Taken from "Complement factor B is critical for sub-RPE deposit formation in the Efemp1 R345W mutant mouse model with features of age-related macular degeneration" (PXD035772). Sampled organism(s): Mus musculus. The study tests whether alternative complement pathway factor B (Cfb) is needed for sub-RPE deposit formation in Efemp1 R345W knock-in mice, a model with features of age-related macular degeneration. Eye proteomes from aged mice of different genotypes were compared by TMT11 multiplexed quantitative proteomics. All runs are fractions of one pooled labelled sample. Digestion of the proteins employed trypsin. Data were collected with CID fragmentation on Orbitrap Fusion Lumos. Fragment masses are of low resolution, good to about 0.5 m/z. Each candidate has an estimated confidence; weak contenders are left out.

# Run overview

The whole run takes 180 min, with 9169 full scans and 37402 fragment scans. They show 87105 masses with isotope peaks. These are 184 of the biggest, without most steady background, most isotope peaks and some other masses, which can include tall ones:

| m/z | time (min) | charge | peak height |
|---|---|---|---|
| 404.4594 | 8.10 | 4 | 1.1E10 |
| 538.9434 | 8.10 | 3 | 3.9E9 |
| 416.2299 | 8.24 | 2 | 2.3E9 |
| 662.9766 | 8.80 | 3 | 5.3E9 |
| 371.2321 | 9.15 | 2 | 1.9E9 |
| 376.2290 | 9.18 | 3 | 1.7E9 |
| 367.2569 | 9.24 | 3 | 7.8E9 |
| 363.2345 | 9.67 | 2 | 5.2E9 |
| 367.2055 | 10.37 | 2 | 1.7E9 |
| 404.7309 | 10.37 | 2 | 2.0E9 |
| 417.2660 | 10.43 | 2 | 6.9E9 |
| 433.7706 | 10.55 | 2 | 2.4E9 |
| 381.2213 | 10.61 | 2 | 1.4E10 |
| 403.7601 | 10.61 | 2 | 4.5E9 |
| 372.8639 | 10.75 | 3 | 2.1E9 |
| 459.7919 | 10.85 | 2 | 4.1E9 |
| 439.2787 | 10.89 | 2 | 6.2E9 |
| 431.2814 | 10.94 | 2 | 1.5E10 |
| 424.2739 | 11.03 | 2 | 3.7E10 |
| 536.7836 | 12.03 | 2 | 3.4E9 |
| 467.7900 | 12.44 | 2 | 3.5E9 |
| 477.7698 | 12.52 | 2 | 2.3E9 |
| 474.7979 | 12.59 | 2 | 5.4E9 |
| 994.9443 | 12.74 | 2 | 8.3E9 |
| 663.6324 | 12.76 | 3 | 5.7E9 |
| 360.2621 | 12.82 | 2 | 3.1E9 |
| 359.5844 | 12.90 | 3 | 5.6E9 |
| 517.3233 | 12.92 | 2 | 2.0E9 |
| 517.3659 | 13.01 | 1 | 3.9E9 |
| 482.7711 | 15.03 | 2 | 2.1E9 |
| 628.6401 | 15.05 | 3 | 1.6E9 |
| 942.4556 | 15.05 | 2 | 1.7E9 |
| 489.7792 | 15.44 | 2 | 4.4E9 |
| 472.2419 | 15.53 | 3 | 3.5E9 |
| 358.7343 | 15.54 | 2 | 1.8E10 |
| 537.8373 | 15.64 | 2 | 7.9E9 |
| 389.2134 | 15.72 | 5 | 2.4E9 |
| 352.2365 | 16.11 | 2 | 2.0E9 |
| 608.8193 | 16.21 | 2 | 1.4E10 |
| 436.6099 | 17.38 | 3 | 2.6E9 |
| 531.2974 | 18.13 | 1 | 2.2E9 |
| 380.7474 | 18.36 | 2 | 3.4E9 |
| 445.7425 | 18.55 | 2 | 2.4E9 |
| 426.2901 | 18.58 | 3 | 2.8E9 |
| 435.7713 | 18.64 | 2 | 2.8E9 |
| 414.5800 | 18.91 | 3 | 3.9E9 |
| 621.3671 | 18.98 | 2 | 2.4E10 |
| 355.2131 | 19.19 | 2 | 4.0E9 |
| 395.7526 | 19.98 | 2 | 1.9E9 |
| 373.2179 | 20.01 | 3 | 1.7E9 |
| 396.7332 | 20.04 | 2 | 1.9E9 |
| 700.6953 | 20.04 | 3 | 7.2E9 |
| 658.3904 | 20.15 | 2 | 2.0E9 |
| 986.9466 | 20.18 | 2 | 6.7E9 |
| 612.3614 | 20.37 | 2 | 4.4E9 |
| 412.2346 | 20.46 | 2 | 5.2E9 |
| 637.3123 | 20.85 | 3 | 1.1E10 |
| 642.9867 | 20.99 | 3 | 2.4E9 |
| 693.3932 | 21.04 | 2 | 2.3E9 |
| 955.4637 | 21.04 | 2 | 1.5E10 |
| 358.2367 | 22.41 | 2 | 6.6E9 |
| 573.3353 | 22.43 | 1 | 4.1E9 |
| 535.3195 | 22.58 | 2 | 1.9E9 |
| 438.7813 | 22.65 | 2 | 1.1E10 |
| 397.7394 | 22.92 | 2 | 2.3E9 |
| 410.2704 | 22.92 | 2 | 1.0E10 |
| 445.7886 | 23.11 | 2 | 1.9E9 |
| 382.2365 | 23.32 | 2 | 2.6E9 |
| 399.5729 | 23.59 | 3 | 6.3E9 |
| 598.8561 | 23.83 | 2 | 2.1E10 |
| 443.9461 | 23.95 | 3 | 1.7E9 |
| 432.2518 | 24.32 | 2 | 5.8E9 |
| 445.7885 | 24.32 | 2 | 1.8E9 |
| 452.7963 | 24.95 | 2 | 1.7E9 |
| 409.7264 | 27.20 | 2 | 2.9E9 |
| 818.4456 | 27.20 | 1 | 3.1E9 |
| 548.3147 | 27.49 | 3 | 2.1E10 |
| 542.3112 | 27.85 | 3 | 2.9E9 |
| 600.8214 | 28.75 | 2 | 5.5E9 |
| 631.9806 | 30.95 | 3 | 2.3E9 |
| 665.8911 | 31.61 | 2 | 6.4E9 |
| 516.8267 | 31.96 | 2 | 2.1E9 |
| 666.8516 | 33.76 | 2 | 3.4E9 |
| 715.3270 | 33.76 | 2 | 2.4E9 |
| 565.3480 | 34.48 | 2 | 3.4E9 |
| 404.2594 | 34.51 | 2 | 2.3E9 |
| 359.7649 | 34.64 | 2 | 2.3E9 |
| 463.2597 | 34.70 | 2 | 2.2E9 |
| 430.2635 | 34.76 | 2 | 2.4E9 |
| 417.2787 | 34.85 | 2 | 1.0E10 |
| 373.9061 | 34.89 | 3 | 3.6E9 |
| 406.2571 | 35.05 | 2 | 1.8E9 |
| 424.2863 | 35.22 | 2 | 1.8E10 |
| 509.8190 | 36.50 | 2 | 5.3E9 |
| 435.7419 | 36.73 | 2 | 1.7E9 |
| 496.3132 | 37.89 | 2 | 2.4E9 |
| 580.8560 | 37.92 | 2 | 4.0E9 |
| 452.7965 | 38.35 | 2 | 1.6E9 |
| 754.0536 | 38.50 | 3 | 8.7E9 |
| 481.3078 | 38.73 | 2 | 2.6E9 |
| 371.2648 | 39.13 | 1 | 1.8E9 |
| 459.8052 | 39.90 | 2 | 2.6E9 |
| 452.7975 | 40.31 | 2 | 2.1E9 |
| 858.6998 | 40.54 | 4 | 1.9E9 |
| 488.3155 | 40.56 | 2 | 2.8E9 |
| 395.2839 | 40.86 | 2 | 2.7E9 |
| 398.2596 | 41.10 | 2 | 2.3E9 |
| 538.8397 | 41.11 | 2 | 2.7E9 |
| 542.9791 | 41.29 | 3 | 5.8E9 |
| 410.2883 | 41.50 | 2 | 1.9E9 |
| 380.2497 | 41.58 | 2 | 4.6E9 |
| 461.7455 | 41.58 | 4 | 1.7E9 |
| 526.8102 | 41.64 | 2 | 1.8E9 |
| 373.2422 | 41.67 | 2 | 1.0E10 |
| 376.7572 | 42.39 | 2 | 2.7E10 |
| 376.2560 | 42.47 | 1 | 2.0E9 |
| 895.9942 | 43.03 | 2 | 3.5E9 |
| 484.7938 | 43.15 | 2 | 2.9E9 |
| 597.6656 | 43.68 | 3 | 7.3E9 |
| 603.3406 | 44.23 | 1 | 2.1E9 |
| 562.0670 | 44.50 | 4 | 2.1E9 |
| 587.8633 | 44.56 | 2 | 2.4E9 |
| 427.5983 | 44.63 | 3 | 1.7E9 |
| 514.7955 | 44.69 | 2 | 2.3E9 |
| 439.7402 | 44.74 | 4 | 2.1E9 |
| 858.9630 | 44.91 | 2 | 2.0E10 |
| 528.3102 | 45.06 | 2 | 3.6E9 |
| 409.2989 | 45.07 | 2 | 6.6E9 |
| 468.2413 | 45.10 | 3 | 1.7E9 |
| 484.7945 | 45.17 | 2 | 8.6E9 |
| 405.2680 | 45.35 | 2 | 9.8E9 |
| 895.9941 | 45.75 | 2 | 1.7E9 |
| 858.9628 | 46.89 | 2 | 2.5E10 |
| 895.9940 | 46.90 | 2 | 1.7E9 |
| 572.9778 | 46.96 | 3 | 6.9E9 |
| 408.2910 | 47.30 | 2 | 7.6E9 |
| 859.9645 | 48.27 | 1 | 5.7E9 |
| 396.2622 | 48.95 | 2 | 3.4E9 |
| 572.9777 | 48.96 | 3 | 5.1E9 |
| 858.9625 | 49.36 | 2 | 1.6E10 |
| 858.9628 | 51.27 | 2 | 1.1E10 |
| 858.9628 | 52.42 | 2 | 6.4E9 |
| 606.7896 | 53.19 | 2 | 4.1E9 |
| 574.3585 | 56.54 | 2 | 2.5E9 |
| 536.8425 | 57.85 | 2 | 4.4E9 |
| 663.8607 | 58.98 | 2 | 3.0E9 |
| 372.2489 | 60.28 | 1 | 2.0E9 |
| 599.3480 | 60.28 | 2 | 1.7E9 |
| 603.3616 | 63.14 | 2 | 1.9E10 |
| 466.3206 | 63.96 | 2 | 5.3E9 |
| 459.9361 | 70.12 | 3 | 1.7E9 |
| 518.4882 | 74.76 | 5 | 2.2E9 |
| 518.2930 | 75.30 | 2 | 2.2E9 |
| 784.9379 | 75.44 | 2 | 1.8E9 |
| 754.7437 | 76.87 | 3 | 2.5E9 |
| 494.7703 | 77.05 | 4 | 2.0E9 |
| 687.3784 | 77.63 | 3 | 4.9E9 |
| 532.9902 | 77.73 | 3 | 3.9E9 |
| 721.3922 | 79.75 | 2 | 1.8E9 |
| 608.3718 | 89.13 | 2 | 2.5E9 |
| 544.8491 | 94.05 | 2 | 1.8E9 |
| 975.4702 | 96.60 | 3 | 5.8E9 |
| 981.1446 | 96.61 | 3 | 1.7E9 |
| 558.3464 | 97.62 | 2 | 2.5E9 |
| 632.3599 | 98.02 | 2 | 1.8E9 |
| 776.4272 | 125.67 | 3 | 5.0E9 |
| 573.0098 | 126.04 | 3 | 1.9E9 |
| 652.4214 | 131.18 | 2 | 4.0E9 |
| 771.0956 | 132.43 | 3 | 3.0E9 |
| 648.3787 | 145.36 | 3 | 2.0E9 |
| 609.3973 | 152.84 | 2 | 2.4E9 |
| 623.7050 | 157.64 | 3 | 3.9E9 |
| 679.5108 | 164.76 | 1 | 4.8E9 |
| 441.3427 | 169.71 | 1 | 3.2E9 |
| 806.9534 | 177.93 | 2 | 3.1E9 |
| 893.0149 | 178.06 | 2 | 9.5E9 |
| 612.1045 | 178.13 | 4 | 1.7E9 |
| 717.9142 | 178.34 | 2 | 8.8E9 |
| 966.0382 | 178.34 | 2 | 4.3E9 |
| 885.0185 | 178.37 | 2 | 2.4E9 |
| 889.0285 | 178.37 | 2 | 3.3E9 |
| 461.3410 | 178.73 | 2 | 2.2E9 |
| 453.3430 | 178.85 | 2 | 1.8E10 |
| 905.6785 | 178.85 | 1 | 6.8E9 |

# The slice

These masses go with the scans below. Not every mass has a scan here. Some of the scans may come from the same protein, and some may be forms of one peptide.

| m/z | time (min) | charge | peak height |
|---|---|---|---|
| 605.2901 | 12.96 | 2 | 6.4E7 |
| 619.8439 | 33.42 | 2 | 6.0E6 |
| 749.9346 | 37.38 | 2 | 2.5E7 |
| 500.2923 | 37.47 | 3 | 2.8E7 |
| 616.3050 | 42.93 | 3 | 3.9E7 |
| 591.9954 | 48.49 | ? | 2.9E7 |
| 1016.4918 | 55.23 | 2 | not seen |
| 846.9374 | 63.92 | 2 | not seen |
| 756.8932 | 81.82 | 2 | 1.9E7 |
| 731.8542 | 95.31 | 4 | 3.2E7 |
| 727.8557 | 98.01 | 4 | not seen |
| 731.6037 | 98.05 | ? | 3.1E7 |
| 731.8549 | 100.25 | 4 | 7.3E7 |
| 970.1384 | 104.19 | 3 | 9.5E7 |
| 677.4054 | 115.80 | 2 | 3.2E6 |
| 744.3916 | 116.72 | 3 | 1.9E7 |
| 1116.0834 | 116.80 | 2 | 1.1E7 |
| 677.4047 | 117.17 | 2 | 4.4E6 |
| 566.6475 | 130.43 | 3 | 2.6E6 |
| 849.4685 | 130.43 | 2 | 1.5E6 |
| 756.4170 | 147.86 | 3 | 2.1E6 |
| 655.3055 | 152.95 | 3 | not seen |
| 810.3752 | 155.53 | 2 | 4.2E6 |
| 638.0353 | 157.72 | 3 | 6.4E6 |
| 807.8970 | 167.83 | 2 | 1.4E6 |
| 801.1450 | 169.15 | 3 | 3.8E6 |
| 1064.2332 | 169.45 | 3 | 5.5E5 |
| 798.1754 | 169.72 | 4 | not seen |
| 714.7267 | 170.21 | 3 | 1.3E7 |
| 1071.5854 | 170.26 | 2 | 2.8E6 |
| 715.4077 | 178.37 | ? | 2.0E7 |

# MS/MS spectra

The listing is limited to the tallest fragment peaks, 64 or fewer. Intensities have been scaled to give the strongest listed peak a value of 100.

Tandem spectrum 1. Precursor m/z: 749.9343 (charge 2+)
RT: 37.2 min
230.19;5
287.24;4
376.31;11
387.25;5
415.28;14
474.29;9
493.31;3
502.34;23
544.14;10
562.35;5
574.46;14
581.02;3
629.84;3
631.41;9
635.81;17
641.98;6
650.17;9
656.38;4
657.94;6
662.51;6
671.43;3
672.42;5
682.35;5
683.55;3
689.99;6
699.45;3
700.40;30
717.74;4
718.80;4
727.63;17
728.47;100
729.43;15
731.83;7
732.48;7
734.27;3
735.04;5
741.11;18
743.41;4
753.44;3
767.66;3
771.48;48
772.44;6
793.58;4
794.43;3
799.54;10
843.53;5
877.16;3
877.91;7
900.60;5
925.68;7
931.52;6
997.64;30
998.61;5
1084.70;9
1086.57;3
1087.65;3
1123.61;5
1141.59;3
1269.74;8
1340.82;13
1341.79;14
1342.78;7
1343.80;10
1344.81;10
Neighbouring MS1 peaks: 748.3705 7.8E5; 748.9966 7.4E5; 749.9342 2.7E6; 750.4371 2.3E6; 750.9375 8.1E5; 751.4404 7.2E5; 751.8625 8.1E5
Assignment: (tmt)-GQSPTAPGPTK(tmt) [confident, 99%]
Protein: Microtubule-associated protein 6 (Map6, Q7TSJ2)
Annotation: [(728.47, "y5"), (771.48, "b6"), (700.40, "b5"), (997.64, "y8"), (502.34, "b3"), (741.11, "precursor-H2O²⁺"), (729.43, "y5 13C"), (415.28, "b2"), (574.46, "y3"), (376.31, "y1"), (799.54, "y6"), (1084.70, "y9"), (474.29, "a3"), (631.41, "y4"), (925.68, "b8"), (772.44, "b6 13C"), (1123.61, "b10"), (998.61, "y8 13C"), (682.35, "b5-H2O"), (387.25, "a2"), (672.42, "a5"), (900.60, "y7"), (287.24, "b1"), (753.44, "b6-H2O")]

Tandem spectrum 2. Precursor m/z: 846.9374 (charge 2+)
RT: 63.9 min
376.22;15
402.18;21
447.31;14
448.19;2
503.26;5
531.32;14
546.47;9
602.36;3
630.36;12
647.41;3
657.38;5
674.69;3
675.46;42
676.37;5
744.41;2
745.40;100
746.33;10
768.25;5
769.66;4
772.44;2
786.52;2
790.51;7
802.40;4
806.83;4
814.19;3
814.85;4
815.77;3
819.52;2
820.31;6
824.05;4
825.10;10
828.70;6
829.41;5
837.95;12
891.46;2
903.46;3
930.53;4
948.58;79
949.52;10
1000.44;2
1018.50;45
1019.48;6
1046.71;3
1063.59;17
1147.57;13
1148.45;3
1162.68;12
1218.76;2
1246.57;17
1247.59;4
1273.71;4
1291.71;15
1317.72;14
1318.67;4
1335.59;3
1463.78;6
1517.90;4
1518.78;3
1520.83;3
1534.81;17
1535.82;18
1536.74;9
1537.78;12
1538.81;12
Assignment: (tmt)-GDEVDGTDEVAK(tmt) [confident, 99%]
Protein: Poly [ADP-ribose] polymerase 1 (Parp1, P11103)
Annotation: [(745.40, "b5"), (948.58, "y7"), (1018.50, "b8"), (675.46, "y4"), (402.18, "b2"), (1063.59, "y8"), (1246.57, "b10"), (1291.71, "y10"), (376.22, "y1"), (531.32, "b3"), (1317.72, "b11"), (447.31, "y2"), (1147.57, "b9"), (1162.68, "y9"), (837.95, "precursor-H2O²⁺"), (630.36, "b4"), (949.52, "y7 13C"), (746.33, "b5 13C"), (546.47, "y3"), (790.51, "y5"), (1019.48, "b8 13C"), (503.26, "a3"), (676.37, "y4 13C"), (657.38, "y4-H2O"), (1247.59, "b10 13C"), (1273.71, "y10-H2O"), (930.53, "y7-H2O"), (1318.67, "b11 13C"), (802.40, "b6"), (903.46, "b7"), (1148.45, "b9 13C"), (602.36, "a4"), (448.19, "y2 13C"), (891.46, "y6"), (1000.44, "b8-H2O"), (772.44, "y5-H2O")]

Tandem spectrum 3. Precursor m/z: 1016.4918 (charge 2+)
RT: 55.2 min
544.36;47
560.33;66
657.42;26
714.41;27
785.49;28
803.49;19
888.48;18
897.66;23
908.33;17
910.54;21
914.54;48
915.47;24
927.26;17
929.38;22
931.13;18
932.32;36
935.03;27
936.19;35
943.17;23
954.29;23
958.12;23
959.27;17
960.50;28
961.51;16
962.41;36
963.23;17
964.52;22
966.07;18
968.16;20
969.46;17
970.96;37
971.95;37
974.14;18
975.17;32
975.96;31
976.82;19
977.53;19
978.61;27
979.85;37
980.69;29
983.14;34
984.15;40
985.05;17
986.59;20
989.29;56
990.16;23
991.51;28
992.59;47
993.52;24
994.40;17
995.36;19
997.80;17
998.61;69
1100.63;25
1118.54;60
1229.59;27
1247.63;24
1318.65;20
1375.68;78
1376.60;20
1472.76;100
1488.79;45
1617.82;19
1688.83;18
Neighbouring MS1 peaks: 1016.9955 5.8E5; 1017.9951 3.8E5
Assignment: (tmt)-NAELGAEGEEQDSVAQR [confident, 99%]
Protein: G-protein coupled receptor-associated sorting protein 2 (Gprasp2, Q8BUY8)
Annotation: [(1472.76, "b12"), (1375.68, "y13"), (560.33, "y5"), (1118.54, "y10"), (914.54, "b7"), (544.36, "b3"), (1488.79, "y14"), (932.32, "y8"), (785.49, "b6"), (714.41, "b5"), (1229.59, "b10 or y11-H2O"), (657.42, "b4"), (1100.63, "b9"), (1247.63, "y11"), (897.66, "b7-NH3"), (1318.65, "y12"), (1376.60, "y13 13C"), (803.49, "y7"), (1617.82, "y15"), (1688.83, "y16")]

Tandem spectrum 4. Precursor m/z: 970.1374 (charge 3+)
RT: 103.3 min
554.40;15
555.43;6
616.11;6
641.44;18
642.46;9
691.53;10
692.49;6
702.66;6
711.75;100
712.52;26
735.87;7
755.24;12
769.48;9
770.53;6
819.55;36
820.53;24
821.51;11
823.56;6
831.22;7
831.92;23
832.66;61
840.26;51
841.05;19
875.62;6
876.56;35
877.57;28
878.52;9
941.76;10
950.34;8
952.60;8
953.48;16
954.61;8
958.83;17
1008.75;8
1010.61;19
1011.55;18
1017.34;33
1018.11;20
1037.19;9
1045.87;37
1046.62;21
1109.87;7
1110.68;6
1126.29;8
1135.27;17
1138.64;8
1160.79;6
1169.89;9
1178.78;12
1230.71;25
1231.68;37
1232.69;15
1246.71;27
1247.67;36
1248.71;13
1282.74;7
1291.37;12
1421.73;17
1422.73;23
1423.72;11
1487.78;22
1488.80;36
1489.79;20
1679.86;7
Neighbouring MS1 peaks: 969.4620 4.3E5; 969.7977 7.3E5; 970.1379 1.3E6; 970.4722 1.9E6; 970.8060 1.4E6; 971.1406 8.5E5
Assignment: (tmt)-GFSGLQGPP(ox)GSP(ox)GSPGEQGPSGASGPAGPR [doubtful, 35%]
Protein: Collagen alpha-1(I) chain (Col1a1, P11087), if the peptide is right
Annotation: [(711.75, "y16²⁺"), (840.26, "y19²⁺"), (1045.87, "y24²⁺"), (819.55, "b6"), (876.56, "b7"), (1017.34, "y23²⁺"), (1230.71, "b11"), (820.53, "b6 13C"), (1487.78, "b14"), (1010.61, "y12"), (641.44, "y7"), (1421.73, "y16"), (953.48, "y11"), (554.40, "y6"), (755.24, "y17²⁺"), (691.53, "b5"), (642.46, "y7 13C"), (769.48, "y9"), (954.61, "y11 13C"), (1138.64, "y13"), (950.34, "b18²⁺"), (1109.87, "y25²⁺"), (555.43, "y6 13C"), (702.66, "y16-H2O²⁺")]

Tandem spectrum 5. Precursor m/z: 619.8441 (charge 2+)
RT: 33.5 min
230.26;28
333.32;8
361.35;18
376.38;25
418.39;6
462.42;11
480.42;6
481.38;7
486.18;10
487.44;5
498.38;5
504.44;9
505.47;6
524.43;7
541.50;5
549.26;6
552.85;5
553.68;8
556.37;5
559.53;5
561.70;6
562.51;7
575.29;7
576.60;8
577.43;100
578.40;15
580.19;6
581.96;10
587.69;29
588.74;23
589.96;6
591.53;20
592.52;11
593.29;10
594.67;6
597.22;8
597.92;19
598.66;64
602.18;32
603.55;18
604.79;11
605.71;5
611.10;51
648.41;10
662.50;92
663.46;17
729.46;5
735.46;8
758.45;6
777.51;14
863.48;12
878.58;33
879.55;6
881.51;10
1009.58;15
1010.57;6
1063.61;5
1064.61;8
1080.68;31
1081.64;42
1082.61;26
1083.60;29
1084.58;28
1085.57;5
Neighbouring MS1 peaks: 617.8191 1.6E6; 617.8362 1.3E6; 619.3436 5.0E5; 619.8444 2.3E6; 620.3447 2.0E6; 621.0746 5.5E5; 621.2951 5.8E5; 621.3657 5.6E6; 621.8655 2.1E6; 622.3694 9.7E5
Assignment: (tmt)-MTDASQK(tmt) [confident, 99%]
Protein: E3 ubiquitin-protein ligase RNF213 (Rnf213, E9Q555)
Annotation: [(577.43, "b3"), (662.50, "y4"), (611.10, "precursor-H2O²⁺"), (878.58, "y6"), (376.38, "y1"), (591.53, "y3"), (361.35, "b1"), (663.46, "y4 13C"), (578.40, "b3 13C"), (777.51, "y5"), (863.48, "b6"), (462.42, "b2"), (648.41, "b4"), (504.44, "y2"), (333.32, "a1"), (735.46, "b5"), (879.55, "y6 13C"), (487.44, "y2-NH3")]

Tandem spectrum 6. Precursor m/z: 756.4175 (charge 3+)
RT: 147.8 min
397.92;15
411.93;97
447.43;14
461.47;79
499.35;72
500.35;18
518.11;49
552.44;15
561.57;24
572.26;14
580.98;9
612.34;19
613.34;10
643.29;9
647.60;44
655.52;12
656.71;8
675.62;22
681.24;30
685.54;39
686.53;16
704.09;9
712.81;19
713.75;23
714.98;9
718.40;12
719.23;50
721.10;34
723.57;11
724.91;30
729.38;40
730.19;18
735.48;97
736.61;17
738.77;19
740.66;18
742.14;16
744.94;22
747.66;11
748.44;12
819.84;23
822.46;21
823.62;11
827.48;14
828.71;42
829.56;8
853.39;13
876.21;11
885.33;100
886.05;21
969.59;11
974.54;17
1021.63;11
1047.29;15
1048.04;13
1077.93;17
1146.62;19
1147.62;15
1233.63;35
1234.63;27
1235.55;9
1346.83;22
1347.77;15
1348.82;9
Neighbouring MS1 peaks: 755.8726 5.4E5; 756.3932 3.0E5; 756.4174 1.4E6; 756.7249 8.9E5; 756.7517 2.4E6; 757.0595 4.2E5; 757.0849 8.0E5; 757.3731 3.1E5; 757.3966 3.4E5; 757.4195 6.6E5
Assignment: (tmt)-IQTLHVLSGDM(ox)SQLPAGVR [confident, 99%]
Protein: Phosphoenolpyruvate carboxykinase [GTP], mitochondrial (Pck2, Q8BH04)
Annotation: [(885.33, "b14²⁺"), (411.93, "b5²⁺"), (461.47, "b6²⁺"), (499.35, "y5"), (518.11, "b7²⁺"), (647.60, "b10²⁺"), (828.71, "b13²⁺"), (685.54, "b4"), (1233.63, "y12"), (721.10, "b11²⁺"), (1234.63, "y12 13C"), (561.57, "b8²⁺"), (1346.83, "y13"), (822.46, "b5"), (1146.62, "y11"), (612.34, "y6"), (500.35, "y5 13C"), (974.54, "y9"), (686.53, "b4 13C"), (1047.29, "b18²⁺"), (1147.62, "y11 13C"), (1347.77, "y13 13C"), (827.48, "y8"), (876.21, "b14-H2O²⁺"), (823.62, "b5 13C"), (723.57, "y14²⁺"), (580.98, "b9-H2O²⁺")]

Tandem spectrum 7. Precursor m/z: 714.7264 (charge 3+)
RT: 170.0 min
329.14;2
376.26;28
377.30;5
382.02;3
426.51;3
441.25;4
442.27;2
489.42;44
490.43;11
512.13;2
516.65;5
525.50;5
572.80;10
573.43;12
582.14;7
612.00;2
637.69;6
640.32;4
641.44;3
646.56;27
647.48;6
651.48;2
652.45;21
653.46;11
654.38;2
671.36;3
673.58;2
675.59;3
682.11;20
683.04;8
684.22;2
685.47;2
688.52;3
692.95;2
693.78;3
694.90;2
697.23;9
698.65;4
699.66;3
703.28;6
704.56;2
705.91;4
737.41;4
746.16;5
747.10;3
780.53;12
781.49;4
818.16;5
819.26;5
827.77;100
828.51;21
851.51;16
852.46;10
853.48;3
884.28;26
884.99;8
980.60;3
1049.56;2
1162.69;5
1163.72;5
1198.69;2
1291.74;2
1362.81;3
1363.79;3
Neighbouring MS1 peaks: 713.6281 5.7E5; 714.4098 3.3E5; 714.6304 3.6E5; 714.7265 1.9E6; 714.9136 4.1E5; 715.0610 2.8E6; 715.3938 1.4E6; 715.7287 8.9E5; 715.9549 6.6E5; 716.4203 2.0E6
Assignment: (tmt)-VNM(ox)FNPTLEAQYIK(tmt) [confident, 99%]
Protein: Lactadherin (Mfge8, P21956)
Annotation: [(827.77, "b12²⁺"), (489.42, "y2"), (376.26, "y1"), (646.56, "y9²⁺ or b9²⁺"), (884.28, "b13²⁺"), (652.45, "y3"), (682.11, "b10²⁺"), (851.51, "y5 or b5"), (780.53, "y4"), (490.43, "y2 13C"), (653.46, "y3 13C"), (572.80, "b8-H2O²⁺"), (1162.69, "b8"), (525.50, "b7²⁺"), (377.30, "y1 13C"), (1163.72, "b8 13C"), (781.49, "y4 13C"), (737.41, "b4"), (980.60, "y6"), (1363.79, "b10 13C"), (1362.81, "b10"), (1049.56, "b7")]

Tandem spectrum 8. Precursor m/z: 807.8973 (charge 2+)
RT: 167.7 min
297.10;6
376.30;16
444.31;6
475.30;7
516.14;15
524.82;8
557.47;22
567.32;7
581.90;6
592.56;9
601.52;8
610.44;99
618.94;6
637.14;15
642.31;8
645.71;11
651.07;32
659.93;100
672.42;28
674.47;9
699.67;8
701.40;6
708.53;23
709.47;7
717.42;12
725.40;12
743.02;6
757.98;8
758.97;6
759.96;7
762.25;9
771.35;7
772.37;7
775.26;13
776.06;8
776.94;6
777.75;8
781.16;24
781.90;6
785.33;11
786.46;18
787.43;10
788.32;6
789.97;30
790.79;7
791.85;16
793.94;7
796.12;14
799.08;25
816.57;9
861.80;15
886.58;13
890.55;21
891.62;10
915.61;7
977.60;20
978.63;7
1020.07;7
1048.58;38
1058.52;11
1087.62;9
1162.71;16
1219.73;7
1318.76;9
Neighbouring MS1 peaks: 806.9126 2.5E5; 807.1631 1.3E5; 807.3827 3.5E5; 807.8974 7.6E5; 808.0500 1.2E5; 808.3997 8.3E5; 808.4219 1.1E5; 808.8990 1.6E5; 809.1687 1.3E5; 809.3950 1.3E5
Assignment: (tmt)-TIIDMSSANGVDY [confident, 99%]
Protein: 2-oxoglutarate dehydrogenase complex component E1 (Ogdh, Q60597)
Annotation: [(1048.58, "b8"), (672.42, "b4"), (799.08, "precursor-H2O²⁺"), (557.47, "b3"), (890.55, "b6"), (977.60, "b7"), (786.46, "b5-NH3"), (1162.71, "b9"), (725.40, "y7"), (1058.52, "y10"), (787.43, "b5-NH3 13C"), (891.62, "b6 13C"), (1318.76, "b11"), (567.32, "y5"), (1219.73, "b10"), (978.63, "b7 13C"), (444.31, "b2"), (297.10, "y2")]

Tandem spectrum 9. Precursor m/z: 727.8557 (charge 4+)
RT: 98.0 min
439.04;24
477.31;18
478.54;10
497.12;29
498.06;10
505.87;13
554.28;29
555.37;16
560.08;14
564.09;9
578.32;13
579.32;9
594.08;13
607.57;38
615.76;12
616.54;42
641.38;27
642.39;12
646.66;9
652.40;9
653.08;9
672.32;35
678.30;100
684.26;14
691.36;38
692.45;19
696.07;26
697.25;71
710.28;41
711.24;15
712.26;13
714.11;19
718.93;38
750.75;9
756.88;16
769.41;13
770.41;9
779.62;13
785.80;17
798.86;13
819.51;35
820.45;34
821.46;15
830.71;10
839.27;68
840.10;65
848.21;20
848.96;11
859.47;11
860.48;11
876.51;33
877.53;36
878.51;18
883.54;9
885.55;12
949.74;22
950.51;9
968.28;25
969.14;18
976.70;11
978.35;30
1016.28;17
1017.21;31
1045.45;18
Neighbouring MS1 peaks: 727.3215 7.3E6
Assignment: (tmt)-GFSGLQGPP(ox)GSP(ox)GSPGEQGPSGASGPAGPR [doubtful, 25%]; else (tmt)-GFSGLQGPP(ox)GSPGSP(ox)GEQGPSGASGPAGPR [doubtful, 10%]; else (tmt)-GFSGLQGPPGSP(ox)GSP(ox)GEQGPSGASGPAGPR [doubtful, 5%]
Too few site-determining ions to place the modification firmly.
Protein: Collagen alpha-1(I) chain (Col1a1, P11087), if the peptide is right
Annotation for the first candidate: [(691.36, "b5"), (819.51, "b6"), (876.51, "b7"), (1017.21, "y23²⁺"), (554.28, "y6"), (641.38, "y7"), (692.45, "b5 13C"), (1045.45, "y24²⁺"), (769.41, "y9"), (578.32, "b4"), (505.87, "y12²⁺"), (642.39, "y7 13C"), (859.47, "b7-NH3"), (883.54, "y20²⁺")]

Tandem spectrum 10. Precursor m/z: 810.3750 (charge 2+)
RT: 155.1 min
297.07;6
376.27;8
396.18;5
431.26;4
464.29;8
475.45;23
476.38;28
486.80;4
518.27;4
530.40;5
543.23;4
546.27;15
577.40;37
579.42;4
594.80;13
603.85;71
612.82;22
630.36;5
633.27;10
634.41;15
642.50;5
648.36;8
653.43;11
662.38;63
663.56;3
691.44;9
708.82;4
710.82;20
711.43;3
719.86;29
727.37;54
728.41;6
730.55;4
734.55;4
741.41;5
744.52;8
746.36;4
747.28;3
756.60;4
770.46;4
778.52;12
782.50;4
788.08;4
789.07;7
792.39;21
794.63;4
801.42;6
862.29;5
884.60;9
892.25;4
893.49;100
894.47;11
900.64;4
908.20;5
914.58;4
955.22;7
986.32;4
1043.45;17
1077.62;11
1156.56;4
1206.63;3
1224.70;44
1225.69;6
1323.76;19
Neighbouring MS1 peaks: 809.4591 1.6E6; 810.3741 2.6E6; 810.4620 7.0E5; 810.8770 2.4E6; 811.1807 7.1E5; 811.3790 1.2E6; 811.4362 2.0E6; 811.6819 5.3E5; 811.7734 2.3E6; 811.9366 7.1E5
Assignment: (tmt)-SFLGGDSPSM(ox)VDY [fairly confident, 95%]
Protein: Glutathione S-transferase omega-1 (Gsto1, O09131)
Annotation: [(893.49, "b7"), (727.37, "y6"), (1224.70, "b10"), (577.40, "b3"), (1323.76, "b11"), (1043.45, "y10"), (634.41, "b4"), (778.52, "a6"), (894.47, "b7 13C"), (1077.62, "b9"), (691.44, "b5"), (464.29, "b2"), (1225.69, "b10 13C"), (297.07, "y2"), (728.41, "y6 13C"), (801.42, "precursor-H2O²⁺"), (396.18, "y3"), (630.36, "y5"), (1156.56, "y11"), (543.23, "y4"), (1206.63, "b10-H2O")]

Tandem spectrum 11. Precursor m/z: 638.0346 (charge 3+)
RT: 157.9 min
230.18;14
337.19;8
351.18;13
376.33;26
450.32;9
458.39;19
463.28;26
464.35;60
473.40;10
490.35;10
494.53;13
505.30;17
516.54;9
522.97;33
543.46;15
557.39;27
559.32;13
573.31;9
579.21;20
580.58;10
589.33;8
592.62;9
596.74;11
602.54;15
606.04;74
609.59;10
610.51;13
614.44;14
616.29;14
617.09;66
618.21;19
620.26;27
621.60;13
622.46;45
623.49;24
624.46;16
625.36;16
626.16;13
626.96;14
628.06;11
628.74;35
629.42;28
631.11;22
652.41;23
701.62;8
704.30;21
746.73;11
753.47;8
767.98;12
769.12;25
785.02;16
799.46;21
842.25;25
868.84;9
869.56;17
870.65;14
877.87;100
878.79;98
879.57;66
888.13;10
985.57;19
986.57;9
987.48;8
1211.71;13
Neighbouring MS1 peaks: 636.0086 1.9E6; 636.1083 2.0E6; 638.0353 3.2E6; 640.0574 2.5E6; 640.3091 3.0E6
Assignment: (tmt)-NK(tmt)PEWFFEK(tmt) [confident, 99%]
Protein: Glutathione S-transferase omega-1 (Gsto1, O09131)
Annotation: [(606.04, "y7²⁺"), (464.35, "b4²⁺"), (557.39, "b5²⁺"), (376.33, "y1"), (769.12, "b8²⁺"), (652.41, "y3"), (631.11, "b6²⁺"), (799.46, "y4"), (704.30, "b7²⁺"), (985.57, "y5"), (505.30, "y2"), (785.02, "y8²⁺"), (351.18, "b2²⁺"), (1211.71, "y7"), (986.57, "y5 13C"), (701.62, "b2")]

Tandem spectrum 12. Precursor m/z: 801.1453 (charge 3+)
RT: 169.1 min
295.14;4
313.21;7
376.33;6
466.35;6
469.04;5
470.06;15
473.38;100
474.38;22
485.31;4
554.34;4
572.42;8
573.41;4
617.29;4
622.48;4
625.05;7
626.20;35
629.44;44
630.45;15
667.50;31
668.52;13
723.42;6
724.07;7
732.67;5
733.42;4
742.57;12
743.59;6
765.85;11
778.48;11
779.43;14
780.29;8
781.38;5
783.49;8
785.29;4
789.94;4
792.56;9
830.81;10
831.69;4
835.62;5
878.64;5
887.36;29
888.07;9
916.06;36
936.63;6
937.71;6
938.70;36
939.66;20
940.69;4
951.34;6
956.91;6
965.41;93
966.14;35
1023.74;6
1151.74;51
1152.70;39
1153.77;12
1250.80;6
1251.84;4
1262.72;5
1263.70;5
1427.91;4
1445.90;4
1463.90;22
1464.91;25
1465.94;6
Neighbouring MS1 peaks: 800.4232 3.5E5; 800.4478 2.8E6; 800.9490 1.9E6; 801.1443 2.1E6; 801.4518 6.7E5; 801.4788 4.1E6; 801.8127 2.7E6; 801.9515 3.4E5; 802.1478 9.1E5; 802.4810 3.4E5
Assignment: (tmt)-PVQIPATSQPSQPVLGVPK(tmt) [confident, 99%]
Protein: Microtubule-associated protein 6 (Map6, Q7TSJ2)
Annotation: [(473.38, "y2"), (965.41, "b17²⁺"), (1151.74, "b9"), (629.44, "y4"), (1152.70, "b9 13C"), (938.70, "y7"), (626.20, "y10²⁺"), (667.50, "b4"), (887.36, "b15²⁺"), (1464.91, "b12 13C"), (474.38, "y2 13C"), (1463.90, "b12"), (939.66, "y7 13C"), (470.06, "y7²⁺"), (630.45, "y4 13C"), (742.57, "y5"), (830.81, "b14²⁺"), (572.42, "y3"), (625.05, "b10²⁺"), (1023.74, "b8"), (936.63, "b7"), (743.59, "y5 13C"), (723.42, "b12-H2O²⁺"), (376.33, "y1"), (1250.80, "y10"), (732.67, "b12²⁺"), (835.62, "b6"), (573.41, "y3 13C"), (1445.90, "b12-H2O"), (554.34, "b3"), (1251.84, "y10 13C")]

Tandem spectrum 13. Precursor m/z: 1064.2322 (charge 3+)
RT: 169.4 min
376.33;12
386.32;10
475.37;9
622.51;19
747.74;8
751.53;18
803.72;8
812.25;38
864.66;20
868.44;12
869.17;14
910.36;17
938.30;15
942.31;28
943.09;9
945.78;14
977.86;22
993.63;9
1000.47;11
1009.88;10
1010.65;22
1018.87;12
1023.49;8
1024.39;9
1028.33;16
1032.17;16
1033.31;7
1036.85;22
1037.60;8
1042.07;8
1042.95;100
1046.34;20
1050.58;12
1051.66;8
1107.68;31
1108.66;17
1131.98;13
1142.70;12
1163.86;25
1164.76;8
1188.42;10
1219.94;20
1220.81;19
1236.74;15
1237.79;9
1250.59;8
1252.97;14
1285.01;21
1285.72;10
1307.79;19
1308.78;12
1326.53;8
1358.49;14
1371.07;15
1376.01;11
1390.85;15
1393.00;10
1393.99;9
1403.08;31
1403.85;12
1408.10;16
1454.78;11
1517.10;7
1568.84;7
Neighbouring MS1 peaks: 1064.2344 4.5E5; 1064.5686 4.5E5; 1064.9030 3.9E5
Assignment: (tmt)-RPPPSSVNTGGITEIM(ox)AEGGELEFVK(tmt) at M+1 [leaning, 65%]; else (tmt)-RPPPSSVN(deam)TGGITEIM(ox)AEGGELEFVK(tmt) [doubtful, 35%]
The 1 Da shift has two readings: isotope or deamidation.
Protein: RNA N(6)-adenosine-methyltransferase METTL16 (Mettl16, Q9CQG2)
Annotation for the first candidate: [(812.25, "b14²⁺"), (1403.08, "y25²⁺"), (1107.68, "y8"), (942.31, "b16²⁺"), (1163.86, "b21²⁺"), (977.86, "b17²⁺"), (1285.01, "b23²⁺"), (864.66, "y5"), (1307.79, "y10"), (622.51, "y3"), (751.53, "y4"), (1108.66, "y8 13C"), (1408.10, "b25²⁺"), (1236.74, "y9"), (1358.49, "b24²⁺"), (1050.58, "y7"), (376.33, "y1"), (1308.78, "y10 13C"), (868.44, "b15²⁺"), (1454.78, "y11"), (386.32, "b1"), (1237.79, "y9 13C"), (475.37, "y2"), (993.63, "y6"), (1051.66, "y7 13C"), (1042.07, "b18²⁺"), (747.74, "b13²⁺")]

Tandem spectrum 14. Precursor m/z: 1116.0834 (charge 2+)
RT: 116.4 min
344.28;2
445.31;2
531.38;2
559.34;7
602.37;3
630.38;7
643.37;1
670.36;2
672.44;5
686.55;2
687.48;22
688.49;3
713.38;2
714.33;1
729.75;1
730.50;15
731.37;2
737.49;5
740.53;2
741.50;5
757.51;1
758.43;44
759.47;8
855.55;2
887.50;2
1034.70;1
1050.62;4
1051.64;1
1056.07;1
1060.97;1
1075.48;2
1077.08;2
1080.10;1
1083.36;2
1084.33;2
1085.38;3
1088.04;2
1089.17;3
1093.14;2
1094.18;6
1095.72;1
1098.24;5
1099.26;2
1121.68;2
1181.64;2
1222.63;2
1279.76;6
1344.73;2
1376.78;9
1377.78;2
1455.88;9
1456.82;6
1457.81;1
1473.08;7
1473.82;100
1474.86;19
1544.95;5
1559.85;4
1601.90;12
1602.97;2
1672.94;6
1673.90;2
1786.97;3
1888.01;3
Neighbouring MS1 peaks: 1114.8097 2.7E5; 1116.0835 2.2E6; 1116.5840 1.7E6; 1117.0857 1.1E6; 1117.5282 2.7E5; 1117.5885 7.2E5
Assignment: (tmt)-NTNAGAPPGTAYQSPLSLSR [confident, 99%]
Protein: 2-oxoglutarate dehydrogenase complex component E1 (Ogdh, Q60597)
Annotation: [(1473.82, "y14"), (758.43, "b6"), (687.48, "b5"), (1474.86, "y14 13C"), (730.50, "a6"), (1601.90, "y16"), (1455.88, "y14-H2O or b13-NH3"), (1376.78, "y13"), (759.47, "y7"), (559.34, "b3"), (630.38, "b4"), (1279.76, "y12"), (1672.94, "y17"), (1544.95, "y15"), (672.44, "y6"), (737.49, "y14²⁺"), (1050.62, "y9"), (1559.85, "b14"), (1786.97, "y18"), (1888.01, "y19"), (602.37, "a4"), (688.49, "b5 13C"), (887.50, "y8"), (1602.97, "y16 13C"), (1377.78, "y13 13C"), (855.55, "b7"), (1344.73, "b12"), (344.28, "b1"), (531.38, "a3"), (670.36, "b5-NH3"), (1181.64, "b11"), (1673.90, "y17 13C"), (1051.64, "y9 13C")]

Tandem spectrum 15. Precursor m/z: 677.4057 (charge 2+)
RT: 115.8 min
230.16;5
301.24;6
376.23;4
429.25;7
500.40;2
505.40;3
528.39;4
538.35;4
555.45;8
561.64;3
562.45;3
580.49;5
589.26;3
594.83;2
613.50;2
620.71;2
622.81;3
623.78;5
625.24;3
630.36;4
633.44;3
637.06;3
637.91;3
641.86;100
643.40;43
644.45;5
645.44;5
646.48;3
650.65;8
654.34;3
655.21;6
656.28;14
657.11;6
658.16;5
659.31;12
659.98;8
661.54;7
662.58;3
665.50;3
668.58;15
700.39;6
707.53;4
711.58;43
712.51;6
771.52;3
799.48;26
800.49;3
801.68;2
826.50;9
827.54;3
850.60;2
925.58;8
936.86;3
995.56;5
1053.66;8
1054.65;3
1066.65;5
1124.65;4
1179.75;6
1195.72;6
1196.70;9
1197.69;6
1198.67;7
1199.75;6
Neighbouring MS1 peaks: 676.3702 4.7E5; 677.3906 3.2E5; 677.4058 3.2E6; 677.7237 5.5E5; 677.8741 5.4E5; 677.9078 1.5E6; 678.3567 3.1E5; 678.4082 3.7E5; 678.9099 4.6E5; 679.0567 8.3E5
Assignment: (tmt)-AQVDGVPVALR [confident, 99%]
Protein: AP-5 complex subunit beta-1 (Ap5b1, Q3TAP4)
Annotation: [(711.58, "y7"), (643.40, "b4"), (799.48, "b6"), (668.58, "precursor-H2O²⁺"), (826.50, "y8"), (555.45, "y5"), (1053.66, "y10"), (925.58, "y9"), (429.25, "b2"), (700.39, "b5"), (1179.75, "b10"), (301.24, "b1"), (712.51, "y7 13C"), (644.45, "b4 13C"), (1066.65, "b9"), (995.56, "b8"), (528.39, "b3"), (538.35, "y5-NH3"), (771.52, "a6"), (800.49, "b6 13C"), (1054.65, "y10 13C"), (827.54, "y8 13C"), (500.40, "a3")]

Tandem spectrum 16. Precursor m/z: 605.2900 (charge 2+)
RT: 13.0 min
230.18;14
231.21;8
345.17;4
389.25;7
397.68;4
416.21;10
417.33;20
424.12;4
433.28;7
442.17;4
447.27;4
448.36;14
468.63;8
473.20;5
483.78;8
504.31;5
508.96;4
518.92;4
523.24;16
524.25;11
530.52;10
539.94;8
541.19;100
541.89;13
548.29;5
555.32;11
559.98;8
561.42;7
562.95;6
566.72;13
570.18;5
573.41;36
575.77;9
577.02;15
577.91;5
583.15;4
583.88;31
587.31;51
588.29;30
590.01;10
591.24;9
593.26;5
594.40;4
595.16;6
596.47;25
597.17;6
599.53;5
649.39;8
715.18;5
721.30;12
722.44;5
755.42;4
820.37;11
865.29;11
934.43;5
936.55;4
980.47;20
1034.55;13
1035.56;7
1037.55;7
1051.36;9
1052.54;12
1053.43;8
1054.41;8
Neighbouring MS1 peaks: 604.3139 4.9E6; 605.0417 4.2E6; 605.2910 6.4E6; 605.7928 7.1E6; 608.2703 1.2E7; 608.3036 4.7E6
Assignment: (tmt)-DSEC(cam)VNTR [fairly confident, 90%]
Protein: Latent-transforming growth factor beta-binding protein 2 (Ltbp2, O08999)
Annotation: [(596.47, "precursor-H2O²⁺"), (721.30, "b4"), (865.29, "y7"), (820.37, "b5"), (649.39, "y5"), (561.42, "b3"), (433.28, "y7²⁺"), (722.44, "b4 13C"), (934.43, "b6"), (345.17, "b1")]

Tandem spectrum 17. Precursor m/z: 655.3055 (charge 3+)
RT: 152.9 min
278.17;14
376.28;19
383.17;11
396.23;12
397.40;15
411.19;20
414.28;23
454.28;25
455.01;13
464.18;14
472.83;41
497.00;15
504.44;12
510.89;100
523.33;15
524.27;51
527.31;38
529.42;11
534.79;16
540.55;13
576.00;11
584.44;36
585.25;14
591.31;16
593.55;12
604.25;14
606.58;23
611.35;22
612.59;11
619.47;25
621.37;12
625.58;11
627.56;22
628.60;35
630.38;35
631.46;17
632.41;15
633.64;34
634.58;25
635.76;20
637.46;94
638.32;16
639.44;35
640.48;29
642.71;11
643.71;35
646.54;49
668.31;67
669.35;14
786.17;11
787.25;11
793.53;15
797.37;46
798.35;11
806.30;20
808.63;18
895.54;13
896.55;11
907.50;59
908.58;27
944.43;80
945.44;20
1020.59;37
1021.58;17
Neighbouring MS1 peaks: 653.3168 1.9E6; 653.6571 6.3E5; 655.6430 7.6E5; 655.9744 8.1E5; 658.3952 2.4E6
Assignment: (tmt)-SALEYNIFEGM(ox)EC(cam)R [confident, 99%]
Protein: Dihydropyrimidinase-related protein 2 (Dpysl2, O08553)
Annotation: [(510.89, "b7²⁺"), (944.43, "y7"), (668.31, "y5"), (907.50, "b6"), (797.37, "y6"), (472.83, "y7²⁺"), (1020.59, "b7"), (584.44, "b8²⁺"), (630.38, "b4"), (908.58, "b6 13C"), (611.35, "y4"), (945.44, "y7 13C"), (1021.58, "b7 13C"), (631.46, "b4 13C"), (793.53, "b5"), (669.35, "y5 13C"), (464.18, "y3"), (895.54, "b13²⁺"), (529.42, "y8²⁺"), (798.35, "y6 13C")]

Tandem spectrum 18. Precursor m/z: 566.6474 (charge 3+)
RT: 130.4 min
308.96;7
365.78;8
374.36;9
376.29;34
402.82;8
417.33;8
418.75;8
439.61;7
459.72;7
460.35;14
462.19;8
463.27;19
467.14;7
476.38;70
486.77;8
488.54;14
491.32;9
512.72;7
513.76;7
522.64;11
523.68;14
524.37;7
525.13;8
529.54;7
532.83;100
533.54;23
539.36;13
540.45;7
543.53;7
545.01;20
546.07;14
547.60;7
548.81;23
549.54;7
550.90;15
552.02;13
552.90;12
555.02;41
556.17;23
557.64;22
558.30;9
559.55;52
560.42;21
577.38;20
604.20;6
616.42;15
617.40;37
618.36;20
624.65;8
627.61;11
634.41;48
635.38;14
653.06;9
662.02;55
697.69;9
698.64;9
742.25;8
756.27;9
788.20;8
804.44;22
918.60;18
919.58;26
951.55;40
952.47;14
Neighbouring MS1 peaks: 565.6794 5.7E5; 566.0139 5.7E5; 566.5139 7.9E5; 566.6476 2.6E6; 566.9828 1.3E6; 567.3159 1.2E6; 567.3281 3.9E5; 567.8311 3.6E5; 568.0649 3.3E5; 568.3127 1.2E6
Assignment: (tmt)-QM(ox)IGEFLGNSK(tmt) [confident, 99%]
Protein: IQ motif and SEC7 domain-containing protein 3 (Iqsec3, Q3TES0)
Annotation: [(532.83, "b7²⁺"), (476.38, "b6²⁺"), (662.02, "b10²⁺"), (634.41, "y4"), (951.55, "b6"), (617.40, "y4-NH3"), (376.29, "y1"), (804.44, "b5"), (577.38, "y3"), (463.27, "y2"), (616.42, "y4-H2O"), (635.38, "y4 13C"), (952.47, "b6 13C"), (374.36, "y5²⁺"), (653.06, "b10-H2O²⁺"), (402.82, "b5²⁺")]

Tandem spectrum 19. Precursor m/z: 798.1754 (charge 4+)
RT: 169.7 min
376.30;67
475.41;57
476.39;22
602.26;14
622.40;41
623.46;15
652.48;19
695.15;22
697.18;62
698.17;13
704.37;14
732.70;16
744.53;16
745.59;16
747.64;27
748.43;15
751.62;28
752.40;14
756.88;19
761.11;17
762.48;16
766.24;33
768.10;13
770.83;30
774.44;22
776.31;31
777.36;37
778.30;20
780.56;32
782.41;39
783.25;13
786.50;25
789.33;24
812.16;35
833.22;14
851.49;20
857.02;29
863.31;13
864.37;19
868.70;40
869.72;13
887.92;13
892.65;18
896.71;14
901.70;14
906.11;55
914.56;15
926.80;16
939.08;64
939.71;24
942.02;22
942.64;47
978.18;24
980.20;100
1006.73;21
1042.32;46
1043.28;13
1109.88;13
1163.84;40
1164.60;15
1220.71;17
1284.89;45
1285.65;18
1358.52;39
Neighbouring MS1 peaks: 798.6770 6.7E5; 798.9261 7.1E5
Assignment: (tmt)-RPPPSSVNTGGITEIM(ox)AEGGELEFVK(tmt) [fairly confident, 90%]
Protein: RNA N(6)-adenosine-methyltransferase METTL16 (Mettl16, Q9CQG2)
Annotation: [(376.30, "y1"), (697.18, "b12²⁺"), (475.41, "y2"), (1042.32, "b18²⁺"), (1284.89, "b23²⁺"), (622.40, "y3"), (868.70, "b15²⁺"), (1163.84, "b21²⁺"), (1358.52, "b24²⁺"), (812.16, "b14²⁺"), (751.62, "y4"), (747.64, "b13²⁺"), (476.39, "y2 13C"), (942.02, "b16²⁺"), (851.49, "b6"), (864.37, "y5"), (623.46, "y3 13C")]

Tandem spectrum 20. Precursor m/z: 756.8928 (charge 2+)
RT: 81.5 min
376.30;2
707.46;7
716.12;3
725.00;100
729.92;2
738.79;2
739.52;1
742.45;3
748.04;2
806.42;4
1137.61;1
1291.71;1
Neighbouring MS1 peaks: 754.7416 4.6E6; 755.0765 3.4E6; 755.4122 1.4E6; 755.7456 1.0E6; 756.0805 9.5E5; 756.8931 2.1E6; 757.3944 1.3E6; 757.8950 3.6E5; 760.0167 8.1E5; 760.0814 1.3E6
Assignment: (tmt)-GM(ox)GSLDAMEK(tmt) [tentative, 55%]
Protein: Inosine-5'-monophosphate dehydrogenase 1 (Impdh1, P50096), if the peptide is right
Annotation: [(707.46, "y4"), (806.42, "b6"), (376.30, "y1"), (1137.61, "b9")]

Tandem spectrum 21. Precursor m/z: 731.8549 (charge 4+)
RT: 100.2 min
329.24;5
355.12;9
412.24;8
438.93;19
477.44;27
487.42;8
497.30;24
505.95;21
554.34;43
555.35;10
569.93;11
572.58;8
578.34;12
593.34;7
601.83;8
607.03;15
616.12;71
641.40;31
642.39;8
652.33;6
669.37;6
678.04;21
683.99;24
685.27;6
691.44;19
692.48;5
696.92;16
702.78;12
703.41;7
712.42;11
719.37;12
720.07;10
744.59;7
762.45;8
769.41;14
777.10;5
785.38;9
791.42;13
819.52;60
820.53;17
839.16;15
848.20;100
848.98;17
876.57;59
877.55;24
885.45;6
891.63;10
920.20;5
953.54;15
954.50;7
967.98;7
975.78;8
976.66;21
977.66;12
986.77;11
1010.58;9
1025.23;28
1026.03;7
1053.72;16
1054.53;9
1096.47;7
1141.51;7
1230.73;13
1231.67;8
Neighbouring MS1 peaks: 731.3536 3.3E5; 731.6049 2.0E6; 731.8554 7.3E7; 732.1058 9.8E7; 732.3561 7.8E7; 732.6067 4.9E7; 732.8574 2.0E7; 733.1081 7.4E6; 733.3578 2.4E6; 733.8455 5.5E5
Assignment: (tmt)-GFSGLQGPP(ox)GSP(ox)GSP(ox)GEQGPSGASGPAGPR [leaning, 70%]
Protein: Collagen alpha-1(I) chain (Col1a1, P11087), if the peptide is right
Annotation: [(848.20, "y19²⁺"), (616.12, "b11²⁺"), (819.52, "b6"), (876.57, "b7"), (554.34, "y6"), (641.40, "y7"), (1025.23, "y23²⁺"), (477.44, "y11²⁺"), (877.55, "b7 13C"), (497.30, "y5"), (976.66, "y22²⁺"), (505.95, "y12²⁺"), (691.44, "b5"), (820.53, "b6 13C"), (1053.72, "y24²⁺"), (953.54, "y11"), (769.41, "y9"), (791.42, "y18²⁺"), (1230.73, "b11"), (719.37, "y16²⁺"), (578.34, "b4"), (569.93, "y13²⁺"), (986.77, "b19²⁺"), (712.42, "y8"), (555.35, "y6 13C"), (891.63, "y20²⁺"), (1010.58, "y12"), (1231.67, "b11 13C"), (642.39, "y7 13C"), (954.50, "y11 13C"), (329.24, "y3"), (920.20, "y21²⁺"), (692.48, "b5 13C")]

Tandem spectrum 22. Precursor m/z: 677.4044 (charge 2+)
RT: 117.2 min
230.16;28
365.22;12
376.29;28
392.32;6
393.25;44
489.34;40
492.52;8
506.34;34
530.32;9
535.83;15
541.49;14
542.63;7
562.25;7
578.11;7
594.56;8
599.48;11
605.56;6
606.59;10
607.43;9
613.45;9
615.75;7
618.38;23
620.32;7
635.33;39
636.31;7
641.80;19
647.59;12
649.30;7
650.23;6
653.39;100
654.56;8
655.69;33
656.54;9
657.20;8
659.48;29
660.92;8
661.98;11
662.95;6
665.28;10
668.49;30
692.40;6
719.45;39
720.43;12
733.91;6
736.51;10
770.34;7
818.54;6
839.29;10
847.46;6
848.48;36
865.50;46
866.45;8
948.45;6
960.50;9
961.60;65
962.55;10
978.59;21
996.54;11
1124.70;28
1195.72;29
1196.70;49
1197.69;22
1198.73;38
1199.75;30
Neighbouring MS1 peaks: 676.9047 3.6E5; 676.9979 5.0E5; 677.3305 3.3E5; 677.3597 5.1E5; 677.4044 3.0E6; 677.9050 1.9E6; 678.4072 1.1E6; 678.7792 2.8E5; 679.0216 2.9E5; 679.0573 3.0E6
Assignment: (tmt)-YIETELK(tmt) [confident, 99%]
Protein: Splicing factor C9orf78 homolog (Q3TQI7)
Annotation: [(961.60, "y6"), (865.50, "b5"), (393.25, "b1"), (489.34, "y2"), (719.45, "y4"), (635.33, "b3"), (848.48, "y5"), (506.34, "b2"), (668.49, "precursor-H2O²⁺"), (376.29, "y1"), (618.38, "y3"), (978.59, "b6"), (720.43, "y4 13C"), (365.22, "a1"), (736.51, "b4"), (962.55, "y6 13C"), (960.50, "b6-H2O"), (866.45, "b5 13C"), (636.31, "b3 13C"), (847.46, "b5-H2O")]

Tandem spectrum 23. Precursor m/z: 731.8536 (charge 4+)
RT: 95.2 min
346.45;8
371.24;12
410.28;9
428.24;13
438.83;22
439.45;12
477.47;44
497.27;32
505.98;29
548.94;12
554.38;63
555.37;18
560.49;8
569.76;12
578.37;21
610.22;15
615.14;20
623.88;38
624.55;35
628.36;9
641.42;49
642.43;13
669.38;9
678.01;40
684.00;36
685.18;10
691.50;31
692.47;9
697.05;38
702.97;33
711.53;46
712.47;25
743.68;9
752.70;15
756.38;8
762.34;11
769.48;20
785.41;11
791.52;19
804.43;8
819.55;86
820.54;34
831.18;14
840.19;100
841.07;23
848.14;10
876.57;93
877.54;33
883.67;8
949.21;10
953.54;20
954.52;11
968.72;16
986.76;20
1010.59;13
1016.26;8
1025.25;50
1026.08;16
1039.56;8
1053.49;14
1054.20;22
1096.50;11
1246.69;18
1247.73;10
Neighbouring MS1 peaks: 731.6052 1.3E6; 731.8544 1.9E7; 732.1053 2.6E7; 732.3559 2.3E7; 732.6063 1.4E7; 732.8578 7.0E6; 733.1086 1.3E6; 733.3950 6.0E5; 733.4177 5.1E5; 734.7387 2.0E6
Assignment: (tmt)-GFSGLQGP(ox)P(ox)GSP(ox)GSPGEQGPSGASGPAGPR [tentative, 45%]; else (tmt)-GFSGLQGP(ox)P(ox)GSPGSP(ox)GEQGPSGASGPAGPR [doubtful, 15%]; else (tmt)-GFSGLQGPP(ox)GSP(ox)GSP(ox)GEQGPSGASGPAGPR [doubtful, 5%]
Too few site-determining ions to place the modification firmly.
Protein: Collagen alpha-1(I) chain (Col1a1, P11087), if the peptide is right
Annotation for the first candidate: [(840.19, "y19²⁺"), (876.57, "b7"), (819.55, "b6"), (554.38, "y6"), (1025.25, "y23²⁺"), (641.42, "y7"), (711.53, "y16²⁺"), (477.47, "y11²⁺"), (820.54, "b6 13C"), (877.54, "b7 13C"), (497.27, "y5"), (691.50, "b5"), (505.98, "y12²⁺"), (712.47, "y8"), (578.37, "b4"), (769.48, "y9"), (953.54, "y11"), (986.76, "b19²⁺"), (791.52, "a6"), (1246.69, "b11"), (555.37, "y6 13C"), (968.72, "y22²⁺"), (1053.49, "y24²⁺"), (1010.59, "y12"), (642.43, "y7 13C"), (954.52, "y11 13C"), (1247.73, "b11 13C"), (949.21, "b18-H2O²⁺"), (692.47, "b5 13C"), (883.67, "y20²⁺")]

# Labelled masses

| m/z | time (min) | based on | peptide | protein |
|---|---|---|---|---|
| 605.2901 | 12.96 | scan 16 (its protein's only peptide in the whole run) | (tmt)-DSEC(cam)VNTR | Ltbp2 (rests on one peptide) |
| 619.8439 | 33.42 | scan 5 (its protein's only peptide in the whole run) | (tmt)-MTDASQK(tmt) | Rnf213 (rests on one peptide) |
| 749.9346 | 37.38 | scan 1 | (tmt)-GQSPTAPGPTK(tmt) | Map6 |
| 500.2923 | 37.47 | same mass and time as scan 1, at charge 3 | (tmt)-GQSPTAPGPTK(tmt) | Map6 |
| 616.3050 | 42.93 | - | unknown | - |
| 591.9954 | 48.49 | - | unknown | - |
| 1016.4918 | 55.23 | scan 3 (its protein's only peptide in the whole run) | (tmt)-NAELGAEGEEQDSVAQR | Gprasp2 (rests on one peptide) |
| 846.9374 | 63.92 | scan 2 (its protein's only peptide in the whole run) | (tmt)-GDEVDGTDEVAK(tmt) | Parp1 (rests on one peptide) |
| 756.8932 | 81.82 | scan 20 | (tmt)-GM(ox)GSLDAMEK(tmt) (uncertain) | Impdh1, if the peptide is right |
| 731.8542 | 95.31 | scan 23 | (tmt)-GFSGLQGP(ox)P(ox)GSP(ox)GSPGEQGPSGASGPAGPR (only a guess) | Col1a1, if the peptide is right |
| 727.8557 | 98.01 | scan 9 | (tmt)-GFSGLQGPP(ox)GSP(ox)GSPGEQGPSGASGPAGPR (only a guess) | Col1a1, if the peptide is right |
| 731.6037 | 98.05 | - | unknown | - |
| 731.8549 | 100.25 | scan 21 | (tmt)-GFSGLQGPP(ox)GSP(ox)GSP(ox)GEQGPSGASGPAGPR (uncertain) | Col1a1, if the peptide is right |
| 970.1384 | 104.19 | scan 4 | (tmt)-GFSGLQGPP(ox)GSP(ox)GSPGEQGPSGASGPAGPR (only a guess) | Col1a1, if the peptide is right |
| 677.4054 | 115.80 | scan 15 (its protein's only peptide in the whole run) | (tmt)-AQVDGVPVALR | Ap5b1 (rests on one peptide) |
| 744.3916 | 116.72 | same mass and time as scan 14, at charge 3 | (tmt)-NTNAGAPPGTAYQSPLSLSR | Ogdh |
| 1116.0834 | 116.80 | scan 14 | (tmt)-NTNAGAPPGTAYQSPLSLSR | Ogdh |
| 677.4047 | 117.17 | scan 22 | (tmt)-YIETELK(tmt) | Splicing factor C9orf78 homolog (Q3TQI7) |
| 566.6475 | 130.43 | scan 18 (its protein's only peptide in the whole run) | (tmt)-QM(ox)IGEFLGNSK(tmt) | Iqsec3 (rests on one peptide) |
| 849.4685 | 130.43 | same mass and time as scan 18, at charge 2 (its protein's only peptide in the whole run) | (tmt)-QM(ox)IGEFLGNSK(tmt) | Iqsec3 (rests on one peptide) |
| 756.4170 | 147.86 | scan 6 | (tmt)-IQTLHVLSGDM(ox)SQLPAGVR | Pck2 |
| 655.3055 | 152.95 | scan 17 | (tmt)-SALEYNIFEGM(ox)EC(cam)R | Dpysl2 |
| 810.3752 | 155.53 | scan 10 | (tmt)-SFLGGDSPSM(ox)VDY | Gsto1 |
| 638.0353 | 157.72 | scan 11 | (tmt)-NK(tmt)PEWFFEK(tmt) | Gsto1 |
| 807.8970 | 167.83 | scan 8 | (tmt)-TIIDMSSANGVDY | Ogdh |
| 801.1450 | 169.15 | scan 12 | (tmt)-PVQIPATSQPSQPVLGVPK(tmt) | Map6 |
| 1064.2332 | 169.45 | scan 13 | (tmt)-RPPPSSVNTGGITEIM(ox)AEGGELEFVK(tmt) at M+1 (uncertain) | Mettl16 |
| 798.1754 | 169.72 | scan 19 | (tmt)-RPPPSSVNTGGITEIM(ox)AEGGELEFVK(tmt) | Mettl16 |
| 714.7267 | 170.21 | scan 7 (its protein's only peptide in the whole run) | (tmt)-VNM(ox)FNPTLEAQYIK(tmt) | Mfge8 (rests on one peptide) |
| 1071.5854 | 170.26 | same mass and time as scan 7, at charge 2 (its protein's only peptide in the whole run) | (tmt)-VNM(ox)FNPTLEAQYIK(tmt) | Mfge8 (rests on one peptide) |
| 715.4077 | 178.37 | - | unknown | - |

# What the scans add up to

- Scans 1 and 12: 2 peptides of Microtubule-associated protein 6 (Map6, Q7TSJ2). These scans cover residues 175-193 and 630-640 of its 906 residues.
- Scans 8 and 14: 2 peptides of 2-oxoglutarate dehydrogenase complex component E1 (Ogdh, Q60597). These scans cover residues 82-101 and 292-304 of its 1023 residues.
- Scans 10 and 11: 2 peptides of Glutathione S-transferase omega-1 (Gsto1, O09131). These scans cover residues 58-66 and 162-174 of its 240 residues.